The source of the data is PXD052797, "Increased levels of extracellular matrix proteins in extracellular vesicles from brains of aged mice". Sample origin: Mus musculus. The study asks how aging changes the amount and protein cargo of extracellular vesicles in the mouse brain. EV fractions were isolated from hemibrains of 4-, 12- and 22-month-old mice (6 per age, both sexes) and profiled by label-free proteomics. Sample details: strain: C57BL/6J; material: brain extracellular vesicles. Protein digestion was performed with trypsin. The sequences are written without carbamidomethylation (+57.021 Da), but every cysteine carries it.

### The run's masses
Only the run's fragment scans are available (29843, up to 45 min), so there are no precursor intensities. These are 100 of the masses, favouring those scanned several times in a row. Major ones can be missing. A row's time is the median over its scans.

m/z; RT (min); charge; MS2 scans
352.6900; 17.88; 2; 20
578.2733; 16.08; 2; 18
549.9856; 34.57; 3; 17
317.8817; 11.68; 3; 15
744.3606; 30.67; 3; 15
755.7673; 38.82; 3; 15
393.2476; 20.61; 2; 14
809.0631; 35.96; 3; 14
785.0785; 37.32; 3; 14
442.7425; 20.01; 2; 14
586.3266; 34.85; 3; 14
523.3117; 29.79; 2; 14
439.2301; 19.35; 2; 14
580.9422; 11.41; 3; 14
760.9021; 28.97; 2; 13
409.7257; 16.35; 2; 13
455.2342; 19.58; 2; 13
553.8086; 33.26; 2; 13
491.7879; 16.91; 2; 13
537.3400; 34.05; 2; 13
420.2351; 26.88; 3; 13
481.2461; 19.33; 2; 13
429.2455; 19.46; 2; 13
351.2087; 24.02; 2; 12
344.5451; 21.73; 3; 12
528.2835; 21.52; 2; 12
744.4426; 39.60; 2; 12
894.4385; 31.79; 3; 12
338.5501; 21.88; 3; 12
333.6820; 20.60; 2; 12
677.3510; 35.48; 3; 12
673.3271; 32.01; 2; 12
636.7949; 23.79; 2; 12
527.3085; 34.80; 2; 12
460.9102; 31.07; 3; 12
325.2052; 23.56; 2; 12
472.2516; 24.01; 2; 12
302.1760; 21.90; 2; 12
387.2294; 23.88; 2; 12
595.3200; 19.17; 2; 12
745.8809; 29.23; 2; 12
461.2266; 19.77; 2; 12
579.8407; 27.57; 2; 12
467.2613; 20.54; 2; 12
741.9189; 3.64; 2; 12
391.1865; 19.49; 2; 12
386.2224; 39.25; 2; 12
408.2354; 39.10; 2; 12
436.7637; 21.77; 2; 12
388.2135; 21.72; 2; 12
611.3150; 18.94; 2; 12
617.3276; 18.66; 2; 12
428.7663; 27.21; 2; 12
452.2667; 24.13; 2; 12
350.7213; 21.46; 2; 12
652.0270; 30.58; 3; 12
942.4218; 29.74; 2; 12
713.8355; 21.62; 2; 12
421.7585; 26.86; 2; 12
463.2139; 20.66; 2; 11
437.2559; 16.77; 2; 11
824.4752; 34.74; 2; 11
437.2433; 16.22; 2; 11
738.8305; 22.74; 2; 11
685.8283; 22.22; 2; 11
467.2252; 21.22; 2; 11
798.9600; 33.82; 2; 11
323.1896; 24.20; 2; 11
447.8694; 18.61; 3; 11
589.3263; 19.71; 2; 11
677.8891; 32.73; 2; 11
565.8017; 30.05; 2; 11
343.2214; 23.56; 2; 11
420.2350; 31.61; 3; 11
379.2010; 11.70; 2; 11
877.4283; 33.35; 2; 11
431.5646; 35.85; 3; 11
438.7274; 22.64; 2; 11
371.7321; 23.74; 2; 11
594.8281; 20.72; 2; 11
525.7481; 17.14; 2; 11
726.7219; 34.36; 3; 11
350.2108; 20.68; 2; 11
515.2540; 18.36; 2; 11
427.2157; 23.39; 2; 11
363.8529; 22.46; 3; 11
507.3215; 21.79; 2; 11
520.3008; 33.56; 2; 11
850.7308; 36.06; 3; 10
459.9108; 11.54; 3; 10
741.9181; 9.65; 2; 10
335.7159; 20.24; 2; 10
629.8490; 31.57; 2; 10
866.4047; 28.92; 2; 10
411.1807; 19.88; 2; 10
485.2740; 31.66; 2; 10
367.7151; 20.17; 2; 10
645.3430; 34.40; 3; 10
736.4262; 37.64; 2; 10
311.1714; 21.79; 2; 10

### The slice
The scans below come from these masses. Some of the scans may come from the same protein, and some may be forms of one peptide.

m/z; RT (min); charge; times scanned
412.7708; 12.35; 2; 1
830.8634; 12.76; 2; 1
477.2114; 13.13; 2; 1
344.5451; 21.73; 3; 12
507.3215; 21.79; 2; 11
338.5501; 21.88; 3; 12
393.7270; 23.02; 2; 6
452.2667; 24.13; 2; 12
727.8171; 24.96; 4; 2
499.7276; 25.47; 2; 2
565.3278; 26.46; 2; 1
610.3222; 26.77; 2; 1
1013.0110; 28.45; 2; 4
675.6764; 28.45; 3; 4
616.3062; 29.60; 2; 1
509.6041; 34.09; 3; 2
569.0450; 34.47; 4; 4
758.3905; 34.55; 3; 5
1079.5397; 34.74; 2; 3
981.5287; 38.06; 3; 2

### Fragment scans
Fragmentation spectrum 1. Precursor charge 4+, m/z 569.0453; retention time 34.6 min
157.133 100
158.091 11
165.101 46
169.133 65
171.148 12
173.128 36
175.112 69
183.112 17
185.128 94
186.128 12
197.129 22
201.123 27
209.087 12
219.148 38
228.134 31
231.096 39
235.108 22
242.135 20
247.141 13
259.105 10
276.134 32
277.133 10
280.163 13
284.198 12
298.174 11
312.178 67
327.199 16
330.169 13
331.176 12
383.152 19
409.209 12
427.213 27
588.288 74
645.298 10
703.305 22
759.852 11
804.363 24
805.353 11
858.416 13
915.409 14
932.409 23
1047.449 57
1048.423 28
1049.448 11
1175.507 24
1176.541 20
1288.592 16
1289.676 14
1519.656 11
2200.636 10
Assignment: ALVFQPVTELKDQTDFEHR [confident, 99%]
Source protein: ATP-dependent 6-phosphofructokinase, muscle type (Pfkm, P47857)
Fragment ions: 157.133 = a2; 158.091 = y1-NH3; 185.128 = b2; 235.108 = y5+++; 280.163 = PVT-H2O internal; 284.198 = b3; 298.174 = PVT internal; 312.178 = y2; 588.288 = y4; 703.305 = y5; 759.852 = y12++; 804.363 = y6; 915.409 = y7-NH3; 932.409 = y7; 1047.449 = y8

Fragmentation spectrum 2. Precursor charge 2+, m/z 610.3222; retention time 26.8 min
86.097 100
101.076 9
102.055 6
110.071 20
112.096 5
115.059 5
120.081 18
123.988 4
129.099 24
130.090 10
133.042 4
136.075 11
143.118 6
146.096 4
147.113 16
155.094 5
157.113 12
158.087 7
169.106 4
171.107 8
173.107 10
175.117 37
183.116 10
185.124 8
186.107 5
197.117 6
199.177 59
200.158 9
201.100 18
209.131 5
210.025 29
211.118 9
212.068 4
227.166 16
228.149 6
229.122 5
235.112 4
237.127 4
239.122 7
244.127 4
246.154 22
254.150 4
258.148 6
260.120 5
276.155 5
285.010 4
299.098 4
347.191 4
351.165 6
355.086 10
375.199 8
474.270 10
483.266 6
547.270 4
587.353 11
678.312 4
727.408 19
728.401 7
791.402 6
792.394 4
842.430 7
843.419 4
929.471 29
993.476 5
Assignment: LLSDGM[+15.9949]LVEAR [confident, 99%]
Source protein: Histone deacetylase 11 (Hdac11, Q91WA3)
Fragment ions: 86.097 = imm(L/I); 102.055 = imm(E); 175.117 = y1; 199.177 = a2; 246.154 = y2; 375.199 = y3; 474.270 = y4; 587.353 = y5; 727.408 = y7-CH4SO; 791.402 = y7; 929.471 = y9-CH4SO; 993.476 = y9

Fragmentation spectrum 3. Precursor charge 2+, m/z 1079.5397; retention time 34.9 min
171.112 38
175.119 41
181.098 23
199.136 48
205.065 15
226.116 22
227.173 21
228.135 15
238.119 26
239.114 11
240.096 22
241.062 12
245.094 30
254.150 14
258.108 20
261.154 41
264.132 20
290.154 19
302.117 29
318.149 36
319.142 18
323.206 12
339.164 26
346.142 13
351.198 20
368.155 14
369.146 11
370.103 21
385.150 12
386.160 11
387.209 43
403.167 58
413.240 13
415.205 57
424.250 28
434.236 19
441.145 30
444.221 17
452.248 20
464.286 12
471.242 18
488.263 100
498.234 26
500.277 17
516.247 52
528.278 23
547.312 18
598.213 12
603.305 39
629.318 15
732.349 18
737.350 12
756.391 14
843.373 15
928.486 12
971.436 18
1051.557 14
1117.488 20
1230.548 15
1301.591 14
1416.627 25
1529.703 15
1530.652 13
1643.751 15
Assignment: TPM[+15.9949]GIILDALEQQEDNINK [fairly confident, 90%]
Source protein: PRA1 family protein 3 (Arl6ip5, Q8R5J9)
Fragment ions: 171.112 = a2; 181.098 = b2-H2O; 261.154 = y2; 302.117 = PM[+15.9949]G internal; 318.149 = a3; 339.164 = b4-CH4SO; 346.142 = b3; 385.150 = b4-H2O; 403.167 = b4; 413.240 = ILDA internal; 452.248 = b5-CH4SO; 498.234 = b5-H2O; 516.247 = b5; 603.305 = y5; 732.349 = y6; 843.373 = y7-NH3; 928.486 = b9; 971.436 = y8-NH3

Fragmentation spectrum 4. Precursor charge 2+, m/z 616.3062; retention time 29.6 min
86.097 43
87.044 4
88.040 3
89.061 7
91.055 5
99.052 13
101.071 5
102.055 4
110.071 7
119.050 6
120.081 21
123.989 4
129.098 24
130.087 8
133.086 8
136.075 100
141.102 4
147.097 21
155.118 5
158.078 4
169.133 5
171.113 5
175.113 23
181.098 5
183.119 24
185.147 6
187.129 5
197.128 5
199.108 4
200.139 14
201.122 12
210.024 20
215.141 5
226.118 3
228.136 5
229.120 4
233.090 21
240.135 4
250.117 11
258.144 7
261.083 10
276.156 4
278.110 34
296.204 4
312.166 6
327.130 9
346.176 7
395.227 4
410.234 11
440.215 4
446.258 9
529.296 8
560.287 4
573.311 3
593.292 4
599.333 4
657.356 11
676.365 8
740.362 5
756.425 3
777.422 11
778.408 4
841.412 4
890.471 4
Assignment: YNITFM[+15.9949]GLEK [confident, 99%]
Source protein: Histone deacetylase 11 (Hdac11, Q91WA3)
Fragment ions: 86.097 = imm(L/I); 102.055 = imm(E); 120.081 = imm(F); 130.087 = y1-NH3; 136.075 = imm(Y); 250.117 = a2; 258.144 = y2-H2O; 261.083 = b2-NH3; 276.156 = y2; 278.110 = b2; 446.258 = y4; 529.296 = y5-CH4SO; 593.292 = y5; 676.365 = y6-CH4SO; 740.362 = y6; 841.412 = y7

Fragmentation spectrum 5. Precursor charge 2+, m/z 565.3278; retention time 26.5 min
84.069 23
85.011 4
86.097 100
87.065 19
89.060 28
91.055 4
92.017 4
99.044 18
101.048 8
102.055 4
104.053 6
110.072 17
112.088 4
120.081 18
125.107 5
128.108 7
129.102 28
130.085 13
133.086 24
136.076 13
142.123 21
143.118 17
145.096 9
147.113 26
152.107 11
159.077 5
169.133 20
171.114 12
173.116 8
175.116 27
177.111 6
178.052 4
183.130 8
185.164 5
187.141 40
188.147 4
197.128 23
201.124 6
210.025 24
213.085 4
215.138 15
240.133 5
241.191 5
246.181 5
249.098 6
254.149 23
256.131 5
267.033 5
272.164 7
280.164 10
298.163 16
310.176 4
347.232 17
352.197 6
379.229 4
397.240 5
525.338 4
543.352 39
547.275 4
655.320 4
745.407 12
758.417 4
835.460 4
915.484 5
Assignment: LTGISDPVTVK [confident, 99%]
Source protein: Noelin (Olfm1, O88998)
Fragment ions: 86.097 = imm(L/I); 129.102 = y1-H2O; 130.085 = y1-NH3; 147.113 = y1; 187.141 = a2; 188.147 = a2 M+1; 197.128 = b2-H2O; 215.138 = b2; 246.181 = y2; 254.149 = b3-H2O; 272.164 = b3; 347.232 = y3; 525.338 = y5-H2O; 543.352 = y5; 745.407 = y7

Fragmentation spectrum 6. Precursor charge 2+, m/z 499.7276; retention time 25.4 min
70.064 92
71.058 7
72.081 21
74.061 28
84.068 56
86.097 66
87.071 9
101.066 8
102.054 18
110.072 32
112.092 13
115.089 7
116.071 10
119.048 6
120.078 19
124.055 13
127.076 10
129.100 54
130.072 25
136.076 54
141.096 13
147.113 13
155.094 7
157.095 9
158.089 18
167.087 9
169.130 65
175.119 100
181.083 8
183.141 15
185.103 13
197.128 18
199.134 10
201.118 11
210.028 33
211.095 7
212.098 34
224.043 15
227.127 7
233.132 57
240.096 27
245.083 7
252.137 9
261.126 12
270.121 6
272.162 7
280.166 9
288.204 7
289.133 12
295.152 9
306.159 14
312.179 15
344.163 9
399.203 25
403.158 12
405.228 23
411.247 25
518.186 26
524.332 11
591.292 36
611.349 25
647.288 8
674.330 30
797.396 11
Assignment: M[+15.9949]LM[+15.9949]GEVMR [confident, 99%]
Source protein: V-type proton ATPase subunit D (Atp6v1d, P57746)
Fragment ions: 72.081 = imm(V); 86.097 = imm(L/I); 102.054 = imm(E); 175.119 = y1; 197.128 = b2-CH4SO; 233.132 = a2; 261.126 = b2; 289.133 = y2-NH3; 306.159 = y2; 344.163 = b3-CH4SO; 405.228 = y3; 591.292 = y5; 674.330 = y6-CH4SO

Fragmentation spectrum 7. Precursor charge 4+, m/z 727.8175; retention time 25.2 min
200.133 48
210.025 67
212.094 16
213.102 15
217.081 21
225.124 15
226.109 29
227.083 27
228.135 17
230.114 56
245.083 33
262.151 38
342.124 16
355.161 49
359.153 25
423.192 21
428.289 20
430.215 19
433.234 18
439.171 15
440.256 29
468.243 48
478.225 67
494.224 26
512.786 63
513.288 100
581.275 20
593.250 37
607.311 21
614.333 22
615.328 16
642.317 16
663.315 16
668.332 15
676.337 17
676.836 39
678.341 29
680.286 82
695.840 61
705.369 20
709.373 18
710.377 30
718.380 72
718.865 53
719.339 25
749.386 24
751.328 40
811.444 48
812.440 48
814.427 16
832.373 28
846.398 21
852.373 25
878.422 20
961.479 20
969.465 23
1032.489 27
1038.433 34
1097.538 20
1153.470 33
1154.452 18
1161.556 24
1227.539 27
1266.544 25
Assignment: EDAPPEDKESESEAKLDGETASDSESR [fairly confident, 90%]
Source protein: Phosphatidate cytidylyltransferase 2 (Cds2, Q99L43)
Fragment ions: 217.081 = a2; 262.151 = y2; 478.225 = y4; 593.250 = y5; 680.286 = y6; 751.328 = y7; 832.373 = y16-H2O++; 852.373 = y8; 1038.433 = y10; 1153.470 = y11; 1266.544 = y12
Probable co-eluting peptide: TQEAM[+15.9949]EAALAM[+15.9949]EK [z=2] - 230.114 = b2; 423.192 = y3; 494.224 = y4; 607.311 = y5; 749.386 = y7

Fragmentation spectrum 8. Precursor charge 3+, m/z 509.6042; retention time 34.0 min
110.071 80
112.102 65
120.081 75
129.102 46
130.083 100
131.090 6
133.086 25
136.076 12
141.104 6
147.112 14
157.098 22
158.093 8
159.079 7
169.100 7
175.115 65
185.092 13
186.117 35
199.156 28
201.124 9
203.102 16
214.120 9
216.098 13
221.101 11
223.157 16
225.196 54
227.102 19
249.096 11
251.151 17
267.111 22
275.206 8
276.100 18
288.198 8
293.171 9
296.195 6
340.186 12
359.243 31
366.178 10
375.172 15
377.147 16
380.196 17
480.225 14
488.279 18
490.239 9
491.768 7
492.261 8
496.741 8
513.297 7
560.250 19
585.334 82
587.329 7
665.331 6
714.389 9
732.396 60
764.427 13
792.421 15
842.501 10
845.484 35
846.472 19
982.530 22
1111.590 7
Assignment: TTNVEHLFPELAR [confident, 99%]
Source protein: Glycerophosphodiester phosphodiesterase domain-containing protein 5 (Gdpd5, Q640M6)
Fragment ions: 110.071 = imm(H); 120.081 = imm(F); 158.093 = y1-NH3; 185.092 = b2-H2O; 203.102 = b2; 293.171 = y5++; 340.186 = PEL internal; 359.243 = y3; 366.178 = VEH internal; 488.279 = y4; 491.768 = y8++; 585.334 = y5; 714.389 = y6-H2O; 732.396 = y6; 845.484 = y7; 982.530 = y8; 1111.590 = y9

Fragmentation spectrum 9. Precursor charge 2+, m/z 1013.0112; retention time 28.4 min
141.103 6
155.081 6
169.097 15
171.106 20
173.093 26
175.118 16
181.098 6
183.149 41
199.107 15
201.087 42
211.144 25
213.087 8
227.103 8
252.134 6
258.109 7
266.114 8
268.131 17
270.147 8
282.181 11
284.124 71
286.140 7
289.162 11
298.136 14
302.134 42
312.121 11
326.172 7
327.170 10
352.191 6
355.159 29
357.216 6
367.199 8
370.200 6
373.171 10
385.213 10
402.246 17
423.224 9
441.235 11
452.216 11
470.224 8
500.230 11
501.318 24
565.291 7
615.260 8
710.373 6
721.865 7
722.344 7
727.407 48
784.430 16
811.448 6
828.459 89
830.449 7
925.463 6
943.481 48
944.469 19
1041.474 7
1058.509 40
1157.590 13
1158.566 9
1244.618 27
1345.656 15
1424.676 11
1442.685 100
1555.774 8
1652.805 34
Assignment: AETAPLPTSVDDTPEVLNR [confident, 99%]
Source protein: Phosphatidate cytidylyltransferase 2 (Cds2, Q99L43)
Fragment ions: 141.103 = AP-CO internal; 169.097 = AP internal; 173.093 = a2; 175.118 = y1; 181.098 = PT-H2O internal; 183.149 = PL-CO internal; 199.107 = PT internal; 201.087 = b2; 211.144 = PL internal; 227.103 = PE internal; 252.134 = TAP-H2O internal; 268.131 = PTS-H2O internal; 270.147 = TAP internal; 282.181 = APL internal; 284.124 = b3-H2O; 286.140 = PTS internal; 289.162 = y2; 302.134 = b3; 326.172 = PEV internal; 355.159 = b4-H2O; 373.171 = b4; 385.213 = y3-NH3; 402.246 = y3; 452.216 = b5-H2O; 470.224 = b5; 500.230 = PTSVD internal; 501.318 = y4; 565.291 = b6-H2O; 615.260 = PTSVDD internal; 710.373 = y6-NH3; 721.865 = y13++; 727.407 = y6; 828.459 = y7; 925.463 = y8-H2O; 943.481 = y8; 1041.474 = y9-NH3; 1058.509 = y9; 1157.590 = y10; 1244.618 = y11; 1345.656 = y12; 1555.774 = y14

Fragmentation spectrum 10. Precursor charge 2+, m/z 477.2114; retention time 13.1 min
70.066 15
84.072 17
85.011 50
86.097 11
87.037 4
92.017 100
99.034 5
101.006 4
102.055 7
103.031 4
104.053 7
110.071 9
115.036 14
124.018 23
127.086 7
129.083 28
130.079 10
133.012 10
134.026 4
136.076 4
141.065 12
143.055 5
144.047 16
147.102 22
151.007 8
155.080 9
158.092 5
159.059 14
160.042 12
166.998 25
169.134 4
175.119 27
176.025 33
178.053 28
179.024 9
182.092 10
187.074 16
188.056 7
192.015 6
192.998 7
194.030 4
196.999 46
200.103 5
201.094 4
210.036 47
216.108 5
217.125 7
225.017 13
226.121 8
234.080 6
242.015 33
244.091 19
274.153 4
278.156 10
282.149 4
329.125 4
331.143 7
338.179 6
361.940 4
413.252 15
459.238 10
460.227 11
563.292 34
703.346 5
Assignment: GEGM[+15.9949]PQYR [fairly confident, 90%]
Source protein: DnaJ homolog subfamily A member 2 (Dnaja2, Q9QYJ0)
Fragment ions: 70.066 = imm(P); 102.055 = imm(E); 104.053 = imm(M); 136.076 = imm(Y); 158.092 = y1-NH3; 175.119 = y1; 187.074 = b2; 244.091 = b3; 282.149 = y4++; 338.179 = y2; 563.292 = y4; 703.346 = y6-CH4SO

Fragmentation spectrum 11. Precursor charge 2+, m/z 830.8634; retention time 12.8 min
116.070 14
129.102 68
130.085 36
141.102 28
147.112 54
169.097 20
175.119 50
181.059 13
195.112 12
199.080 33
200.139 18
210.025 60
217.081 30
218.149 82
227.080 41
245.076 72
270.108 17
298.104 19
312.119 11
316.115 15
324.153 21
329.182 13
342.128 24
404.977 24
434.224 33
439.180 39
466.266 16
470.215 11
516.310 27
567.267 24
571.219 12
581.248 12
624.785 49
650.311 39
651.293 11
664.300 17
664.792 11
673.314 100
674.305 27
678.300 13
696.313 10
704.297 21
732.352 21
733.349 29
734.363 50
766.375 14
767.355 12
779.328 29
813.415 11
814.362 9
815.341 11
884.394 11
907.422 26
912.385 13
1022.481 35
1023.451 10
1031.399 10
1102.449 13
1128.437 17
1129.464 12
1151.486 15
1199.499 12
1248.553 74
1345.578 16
Assignment: EDAPPEDKESESEAK [confident, 99%]
Source protein: Phosphatidate cytidylyltransferase 2 (Cds2, Q99L43)
Fragment ions: 129.102 = y1-H2O; 130.085 = y1-NH3; 141.102 = AP-CO internal; 147.112 = y1; 169.097 = AP internal; 195.112 = PP internal; 200.139 = y2-H2O; 217.081 = a2; 218.149 = y2; 245.076 = b2; 298.104 = b3-H2O; 316.115 = b3; 324.153 = PPE internal; 329.182 = y3-H2O; 342.128 = PED internal; 434.224 = y4; 439.180 = PPED internal; 624.785 = y11++; 650.311 = y6; 664.300 = y12-H2O++; 664.792 = y12-NH3++; 673.314 = y12++; 696.313 = PPEDKE internal; 779.328 = y7; 907.422 = y8; 1022.481 = y9; 1151.486 = y10; 1248.553 = y11

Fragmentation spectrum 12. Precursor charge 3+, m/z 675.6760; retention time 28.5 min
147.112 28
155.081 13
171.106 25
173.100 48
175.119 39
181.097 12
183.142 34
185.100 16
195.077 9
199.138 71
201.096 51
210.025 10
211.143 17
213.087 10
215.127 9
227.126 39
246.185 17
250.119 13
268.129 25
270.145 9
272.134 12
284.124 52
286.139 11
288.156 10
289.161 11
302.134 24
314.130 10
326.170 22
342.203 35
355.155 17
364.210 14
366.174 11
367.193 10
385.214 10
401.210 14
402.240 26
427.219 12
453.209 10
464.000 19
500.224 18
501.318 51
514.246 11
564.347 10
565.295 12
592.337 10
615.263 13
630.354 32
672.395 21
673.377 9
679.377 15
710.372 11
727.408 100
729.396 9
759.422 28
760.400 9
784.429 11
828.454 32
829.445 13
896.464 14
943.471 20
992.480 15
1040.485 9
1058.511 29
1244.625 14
The same neutral mass as scan 9, in a different charge state and at about the same time. The peaks in common include that scan's y2, y3, y4, y6, y7, y8, y9 and y11.
Assignment: AETAPLPTSVDDTPEVLNR [confident, 99%]
Source protein: Phosphatidate cytidylyltransferase 2 (Cds2, Q99L43)
Fragment ions: 175.119 = y1; 268.129 = PTS-H2O internal; 270.145 = TAP internal; 272.134 = y2-NH3; 284.124 = b3-H2O; 286.139 = PTS internal; 288.156 = TSV internal; 289.161 = y2; 302.134 = b3; 326.170 = PEV internal; 342.203 = EVL internal; 355.155 = b4-H2O; 364.210 = y6++; 385.214 = y3-NH3; 402.240 = y3; 427.219 = TPEV internal; 501.318 = y4; 565.295 = b6-H2O; 615.263 = PTSVDD internal; 630.354 = y5; 710.372 = y6-NH3; 727.408 = y6; 828.454 = y7; 943.471 = y8; 1040.485 = y9-H2O; 1058.511 = y9; 1244.625 = y11

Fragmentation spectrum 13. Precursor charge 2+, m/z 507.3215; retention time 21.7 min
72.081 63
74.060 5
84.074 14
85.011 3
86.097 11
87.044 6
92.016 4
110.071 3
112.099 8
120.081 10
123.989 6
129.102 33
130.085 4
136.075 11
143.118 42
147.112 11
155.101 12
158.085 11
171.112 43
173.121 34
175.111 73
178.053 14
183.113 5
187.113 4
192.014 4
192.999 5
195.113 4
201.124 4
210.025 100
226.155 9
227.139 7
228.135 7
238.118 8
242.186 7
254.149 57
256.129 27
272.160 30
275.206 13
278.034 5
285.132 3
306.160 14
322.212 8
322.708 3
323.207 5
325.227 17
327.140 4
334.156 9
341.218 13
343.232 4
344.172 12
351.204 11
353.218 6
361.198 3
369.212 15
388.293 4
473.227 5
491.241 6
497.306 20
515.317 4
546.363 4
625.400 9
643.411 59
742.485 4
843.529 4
Assignment: VATVPGTLKK [confident, 99%]
Source protein: Large ribosomal subunit protein uL30 (Rpl7, P14148)
Fragment ions: 72.081 = imm(V); 74.060 = imm(T); 86.097 = imm(L/I); 129.102 = y1-H2O; 130.085 = y1-NH3; 143.118 = a2; 147.112 = y1; 171.112 = b2; 238.118 = PGT-H2O internal; 254.149 = b3-H2O; 256.129 = PGT internal; 272.160 = b3; 275.206 = y2; 322.212 = y6++; 343.232 = TLK internal; 353.218 = b4-H2O; 369.212 = ATVP internal; 388.293 = y3; 497.306 = PGTLK internal; 546.363 = y5; 625.400 = y6-H2O; 643.411 = y6; 742.485 = y7; 843.529 = y8

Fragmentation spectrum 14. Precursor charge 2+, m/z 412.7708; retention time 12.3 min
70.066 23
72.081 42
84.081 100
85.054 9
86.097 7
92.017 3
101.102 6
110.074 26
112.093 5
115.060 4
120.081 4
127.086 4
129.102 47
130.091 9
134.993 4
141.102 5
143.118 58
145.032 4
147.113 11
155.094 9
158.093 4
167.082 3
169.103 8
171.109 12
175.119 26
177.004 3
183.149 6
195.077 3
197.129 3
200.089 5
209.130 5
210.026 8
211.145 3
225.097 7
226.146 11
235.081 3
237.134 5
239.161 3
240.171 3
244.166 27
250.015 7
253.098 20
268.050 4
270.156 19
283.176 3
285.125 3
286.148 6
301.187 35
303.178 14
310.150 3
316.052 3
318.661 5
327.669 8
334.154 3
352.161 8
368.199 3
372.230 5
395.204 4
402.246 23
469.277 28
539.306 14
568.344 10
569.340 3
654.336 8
Assignment: KKVPAGPK [confident, 99%]
Source protein: Large ribosomal subunit protein uL30 (Rpl7, P14148)
Fragment ions: 70.066 = imm(P); 72.081 = imm(V); 84.081 = imm(K-NH3); 129.102 = y1-H2O; 147.113 = y1; 240.171 = b2-NH3; 244.166 = y2; 283.176 = y3-H2O; 301.187 = y3; 469.277 = y5; 568.344 = y6

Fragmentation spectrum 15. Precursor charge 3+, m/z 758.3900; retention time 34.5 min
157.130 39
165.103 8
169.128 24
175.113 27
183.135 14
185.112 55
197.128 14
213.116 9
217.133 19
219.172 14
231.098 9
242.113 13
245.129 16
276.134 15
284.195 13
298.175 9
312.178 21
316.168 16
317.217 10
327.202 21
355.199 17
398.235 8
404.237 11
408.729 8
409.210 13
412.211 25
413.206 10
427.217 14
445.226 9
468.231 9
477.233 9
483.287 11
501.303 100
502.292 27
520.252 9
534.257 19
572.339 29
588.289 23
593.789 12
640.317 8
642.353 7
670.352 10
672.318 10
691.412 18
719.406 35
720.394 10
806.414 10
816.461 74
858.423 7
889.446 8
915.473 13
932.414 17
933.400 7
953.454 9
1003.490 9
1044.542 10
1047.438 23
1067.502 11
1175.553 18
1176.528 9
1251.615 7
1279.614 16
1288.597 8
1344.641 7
The same neutral mass as scan 1, in a different charge state and at about the same time. Recurring here: that scan's b3, y2, y4, y7 and y8.
Assignment: ALVFQPVTELKDQTDFEHR [fairly confident, 90%]
Source protein: ATP-dependent 6-phosphofructokinase, muscle type (Pfkm, P47857)
Fragment ions: 284.195 = b3; 312.178 = y2; 588.289 = y4; 932.414 = y7; 1047.438 = y8; 1175.553 = y9

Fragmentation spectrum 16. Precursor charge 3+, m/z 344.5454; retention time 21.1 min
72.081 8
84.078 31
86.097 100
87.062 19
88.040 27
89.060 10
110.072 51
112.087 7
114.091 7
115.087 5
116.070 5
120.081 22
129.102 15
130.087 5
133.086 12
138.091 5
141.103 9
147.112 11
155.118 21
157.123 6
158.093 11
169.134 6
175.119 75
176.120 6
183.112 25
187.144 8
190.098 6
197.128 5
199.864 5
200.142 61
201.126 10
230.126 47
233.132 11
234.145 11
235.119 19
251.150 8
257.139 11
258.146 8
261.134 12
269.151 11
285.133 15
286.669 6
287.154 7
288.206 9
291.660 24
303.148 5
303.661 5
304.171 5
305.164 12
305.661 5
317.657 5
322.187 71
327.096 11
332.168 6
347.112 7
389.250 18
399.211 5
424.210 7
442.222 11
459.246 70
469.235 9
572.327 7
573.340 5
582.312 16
Assignment: KKSDALTLR [fairly confident, 95%]
Source protein: V-type proton ATPase subunit D (Atp6v1d, P57746)
Fragment ions: 86.097 = imm(L/I); 88.040 = imm(D); 112.087 = imm(R-NH3); 129.102 = b2++; 158.093 = y1-NH3; 175.119 = y1; 176.120 = y1 M+1; 257.139 = b5-NH3++; 288.206 = y2; 389.250 = y3

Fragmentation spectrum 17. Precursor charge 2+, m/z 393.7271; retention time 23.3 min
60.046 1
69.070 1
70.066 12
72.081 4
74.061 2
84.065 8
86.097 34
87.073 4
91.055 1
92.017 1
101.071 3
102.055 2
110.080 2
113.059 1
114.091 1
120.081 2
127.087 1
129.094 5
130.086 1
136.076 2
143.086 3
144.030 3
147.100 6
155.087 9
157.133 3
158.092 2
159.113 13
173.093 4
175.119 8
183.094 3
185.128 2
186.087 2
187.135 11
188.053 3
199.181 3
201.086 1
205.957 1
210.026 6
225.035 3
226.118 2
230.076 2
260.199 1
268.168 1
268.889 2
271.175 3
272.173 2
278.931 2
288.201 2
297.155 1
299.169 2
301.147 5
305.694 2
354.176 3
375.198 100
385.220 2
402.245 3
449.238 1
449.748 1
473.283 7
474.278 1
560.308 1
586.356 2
Assignment: EAIANLR [fairly confident, 90%] / EALANLR [doubtful, 5%]
Mass alone cannot separate the I and L versions.
Source protein: Glycerophosphodiester phosphodiesterase domain-containing protein 5 (Gdpd5, Q640M6) (or a close relative)
Fragment ions, taking the likeliest candidate: 86.097 = imm(L/I); 102.055 = a1; 158.092 = y1-NH3; 173.093 = a2; 175.119 = y1; 201.086 = b2; 271.175 = y2-NH3; 288.201 = y2; 299.169 = IAN internal; 385.220 = precursor-NH3++; 402.245 = y3; 473.283 = y4; 586.356 = y5

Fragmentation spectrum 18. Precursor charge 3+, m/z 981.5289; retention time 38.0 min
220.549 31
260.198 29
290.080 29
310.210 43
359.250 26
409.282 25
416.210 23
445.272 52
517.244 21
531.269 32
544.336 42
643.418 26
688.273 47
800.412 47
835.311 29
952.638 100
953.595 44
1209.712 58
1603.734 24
Assignment: VM[+15.9949]AQALGIPATECEFVGSLPVIVVGQLK [tentative, 60%]
Source protein: Lysophospholipid acyltransferase LPCAT4 (Lpcat4, Q6NVG1), if the peptide is right
Fragment ions: 260.198 = y2; 409.282 = PVIV internal; 445.272 = y4; 517.244 = b5; 544.336 = y5; 643.418 = y6; 952.638 = y9

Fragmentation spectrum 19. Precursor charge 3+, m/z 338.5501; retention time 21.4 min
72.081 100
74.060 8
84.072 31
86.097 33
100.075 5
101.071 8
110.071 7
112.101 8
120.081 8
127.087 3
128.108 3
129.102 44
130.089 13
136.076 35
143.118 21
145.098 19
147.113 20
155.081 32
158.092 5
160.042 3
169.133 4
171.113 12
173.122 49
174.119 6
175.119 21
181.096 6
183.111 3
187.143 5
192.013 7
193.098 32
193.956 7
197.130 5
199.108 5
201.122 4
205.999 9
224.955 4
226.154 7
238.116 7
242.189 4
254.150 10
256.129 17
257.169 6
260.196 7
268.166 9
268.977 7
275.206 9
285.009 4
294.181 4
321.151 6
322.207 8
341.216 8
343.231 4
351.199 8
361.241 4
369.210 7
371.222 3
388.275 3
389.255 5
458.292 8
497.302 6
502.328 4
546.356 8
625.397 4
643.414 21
Same neutral mass as scan 13, in a different charge state and at about the same time. Recurring here: scan 13's b2, y1, y2, y5, y6 and y6++.
Assignment: VATVPGTLKK [confident, 98%]
Source protein: Large ribosomal subunit protein uL30 (Rpl7, P14148)
Fragment ions: 72.081 = imm(V); 74.060 = y1++; 86.097 = imm(L/I); 129.102 = y1-H2O; 143.118 = a2; 147.113 = y1; 171.113 = b2; 238.116 = PGT-H2O internal; 254.150 = b3-H2O; 256.129 = PGT internal; 275.206 = y2; 322.207 = y6++; 343.231 = a4; 369.210 = ATVP internal; 371.222 = b4; 497.302 = PGTLK internal; 546.356 = y5; 625.397 = y6-H2O; 643.414 = y6

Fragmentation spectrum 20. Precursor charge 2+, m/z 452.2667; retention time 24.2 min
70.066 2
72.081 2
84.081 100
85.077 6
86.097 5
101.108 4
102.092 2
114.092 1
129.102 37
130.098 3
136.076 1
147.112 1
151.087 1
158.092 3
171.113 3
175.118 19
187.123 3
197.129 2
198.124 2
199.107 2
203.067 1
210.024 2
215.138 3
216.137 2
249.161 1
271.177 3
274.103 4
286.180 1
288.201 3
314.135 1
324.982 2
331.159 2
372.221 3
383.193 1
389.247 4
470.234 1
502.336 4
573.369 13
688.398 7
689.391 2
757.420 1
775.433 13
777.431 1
Compared with scan 16, the neutral mass is about 128.10 Da lighter. The peaks in common include scan 16's y1, y2 and y3.
Assignment: KSDALTLR [confident, 99%]
Source protein: V-type proton ATPase subunit D (Atp6v1d, P57746)
Fragment ions: 84.081 = imm(K-NH3); 86.097 = imm(L/I); 101.108 = a1; 158.092 = y1-NH3; 175.118 = y1; 198.124 = b2-H2O; 199.107 = b2-NH3; 216.137 = b2; 271.177 = y2-NH3; 274.103 = SDA internal; 288.201 = y2; 314.135 = b3-NH3; 331.159 = b3; 372.221 = y3-NH3; 389.247 = y3; 502.336 = y4; 573.369 = y5; 688.398 = y6; 757.420 = y7-H2O; 775.433 = y7

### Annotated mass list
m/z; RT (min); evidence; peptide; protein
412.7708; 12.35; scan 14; KKVPAGPK; Rpl7
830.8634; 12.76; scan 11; EDAPPEDKESESEAK; Cds2
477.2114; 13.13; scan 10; GEGM[+15.9949]PQYR; Dnaja2
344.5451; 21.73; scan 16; KKSDALTLR; Atp6v1d
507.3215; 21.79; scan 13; VATVPGTLKK; Rpl7
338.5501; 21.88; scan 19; VATVPGTLKK; Rpl7
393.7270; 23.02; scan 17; EAIANLR; Gdpd5 (or a close relative)
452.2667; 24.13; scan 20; KSDALTLR; Atp6v1d
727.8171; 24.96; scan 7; EDAPPEDKESESEAKLDGETASDSESR; Cds2
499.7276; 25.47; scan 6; M[+15.9949]LM[+15.9949]GEVMR; Atp6v1d
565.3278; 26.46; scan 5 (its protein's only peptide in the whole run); LTGISDPVTVK; Olfm1 (rests on one peptide)
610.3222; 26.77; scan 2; LLSDGM[+15.9949]LVEAR; Hdac11
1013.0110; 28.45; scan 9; AETAPLPTSVDDTPEVLNR; Cds2
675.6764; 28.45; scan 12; AETAPLPTSVDDTPEVLNR; Cds2
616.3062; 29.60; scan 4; YNITFM[+15.9949]GLEK; Hdac11
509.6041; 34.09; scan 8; TTNVEHLFPELAR; Gdpd5
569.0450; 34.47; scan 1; ALVFQPVTELKDQTDFEHR; Pfkm
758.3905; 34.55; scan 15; ALVFQPVTELKDQTDFEHR; Pfkm
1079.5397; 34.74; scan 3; TPM[+15.9949]GIILDALEQQEDNINK; Arl6ip5
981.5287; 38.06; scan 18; VM[+15.9949]AQALGIPATECEFVGSLPVIVVGQLK (uncertain); Lpcat4, if the peptide is right

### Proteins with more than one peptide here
- Scans 2 and 4: 2 peptides of Histone deacetylase 11 (Hdac11, Q91WA3). These scans cover residues 24-33 and 54-64 of its 347 residues.
- Scans 6, 16 and 20: 3 peptides of V-type proton ATPase subunit D (Atp6v1d, P57746). These scans cover residues 35-43 and 56-63 of its 247 residues.
- Scans 7, 9, 11 and 12: 3 peptides of Phosphatidate cytidylyltransferase 2 (Cds2, Q99L43). These scans cover residues 11-56 of its 444 residues.
- Scans 8 and 17: 2 peptides of Glycerophosphodiester phosphodiesterase domain-containing protein 5 (Gdpd5, Q640M6). These scans cover residues 282-294 and 416-422 of its 607 residues. 1 of the peptides could also come from a close relative.
- Scans 13, 14 and 19: 2 peptides of Large ribosomal subunit protein uL30 (Rpl7, P14148). These scans cover residues 11-27 of its 270 residues.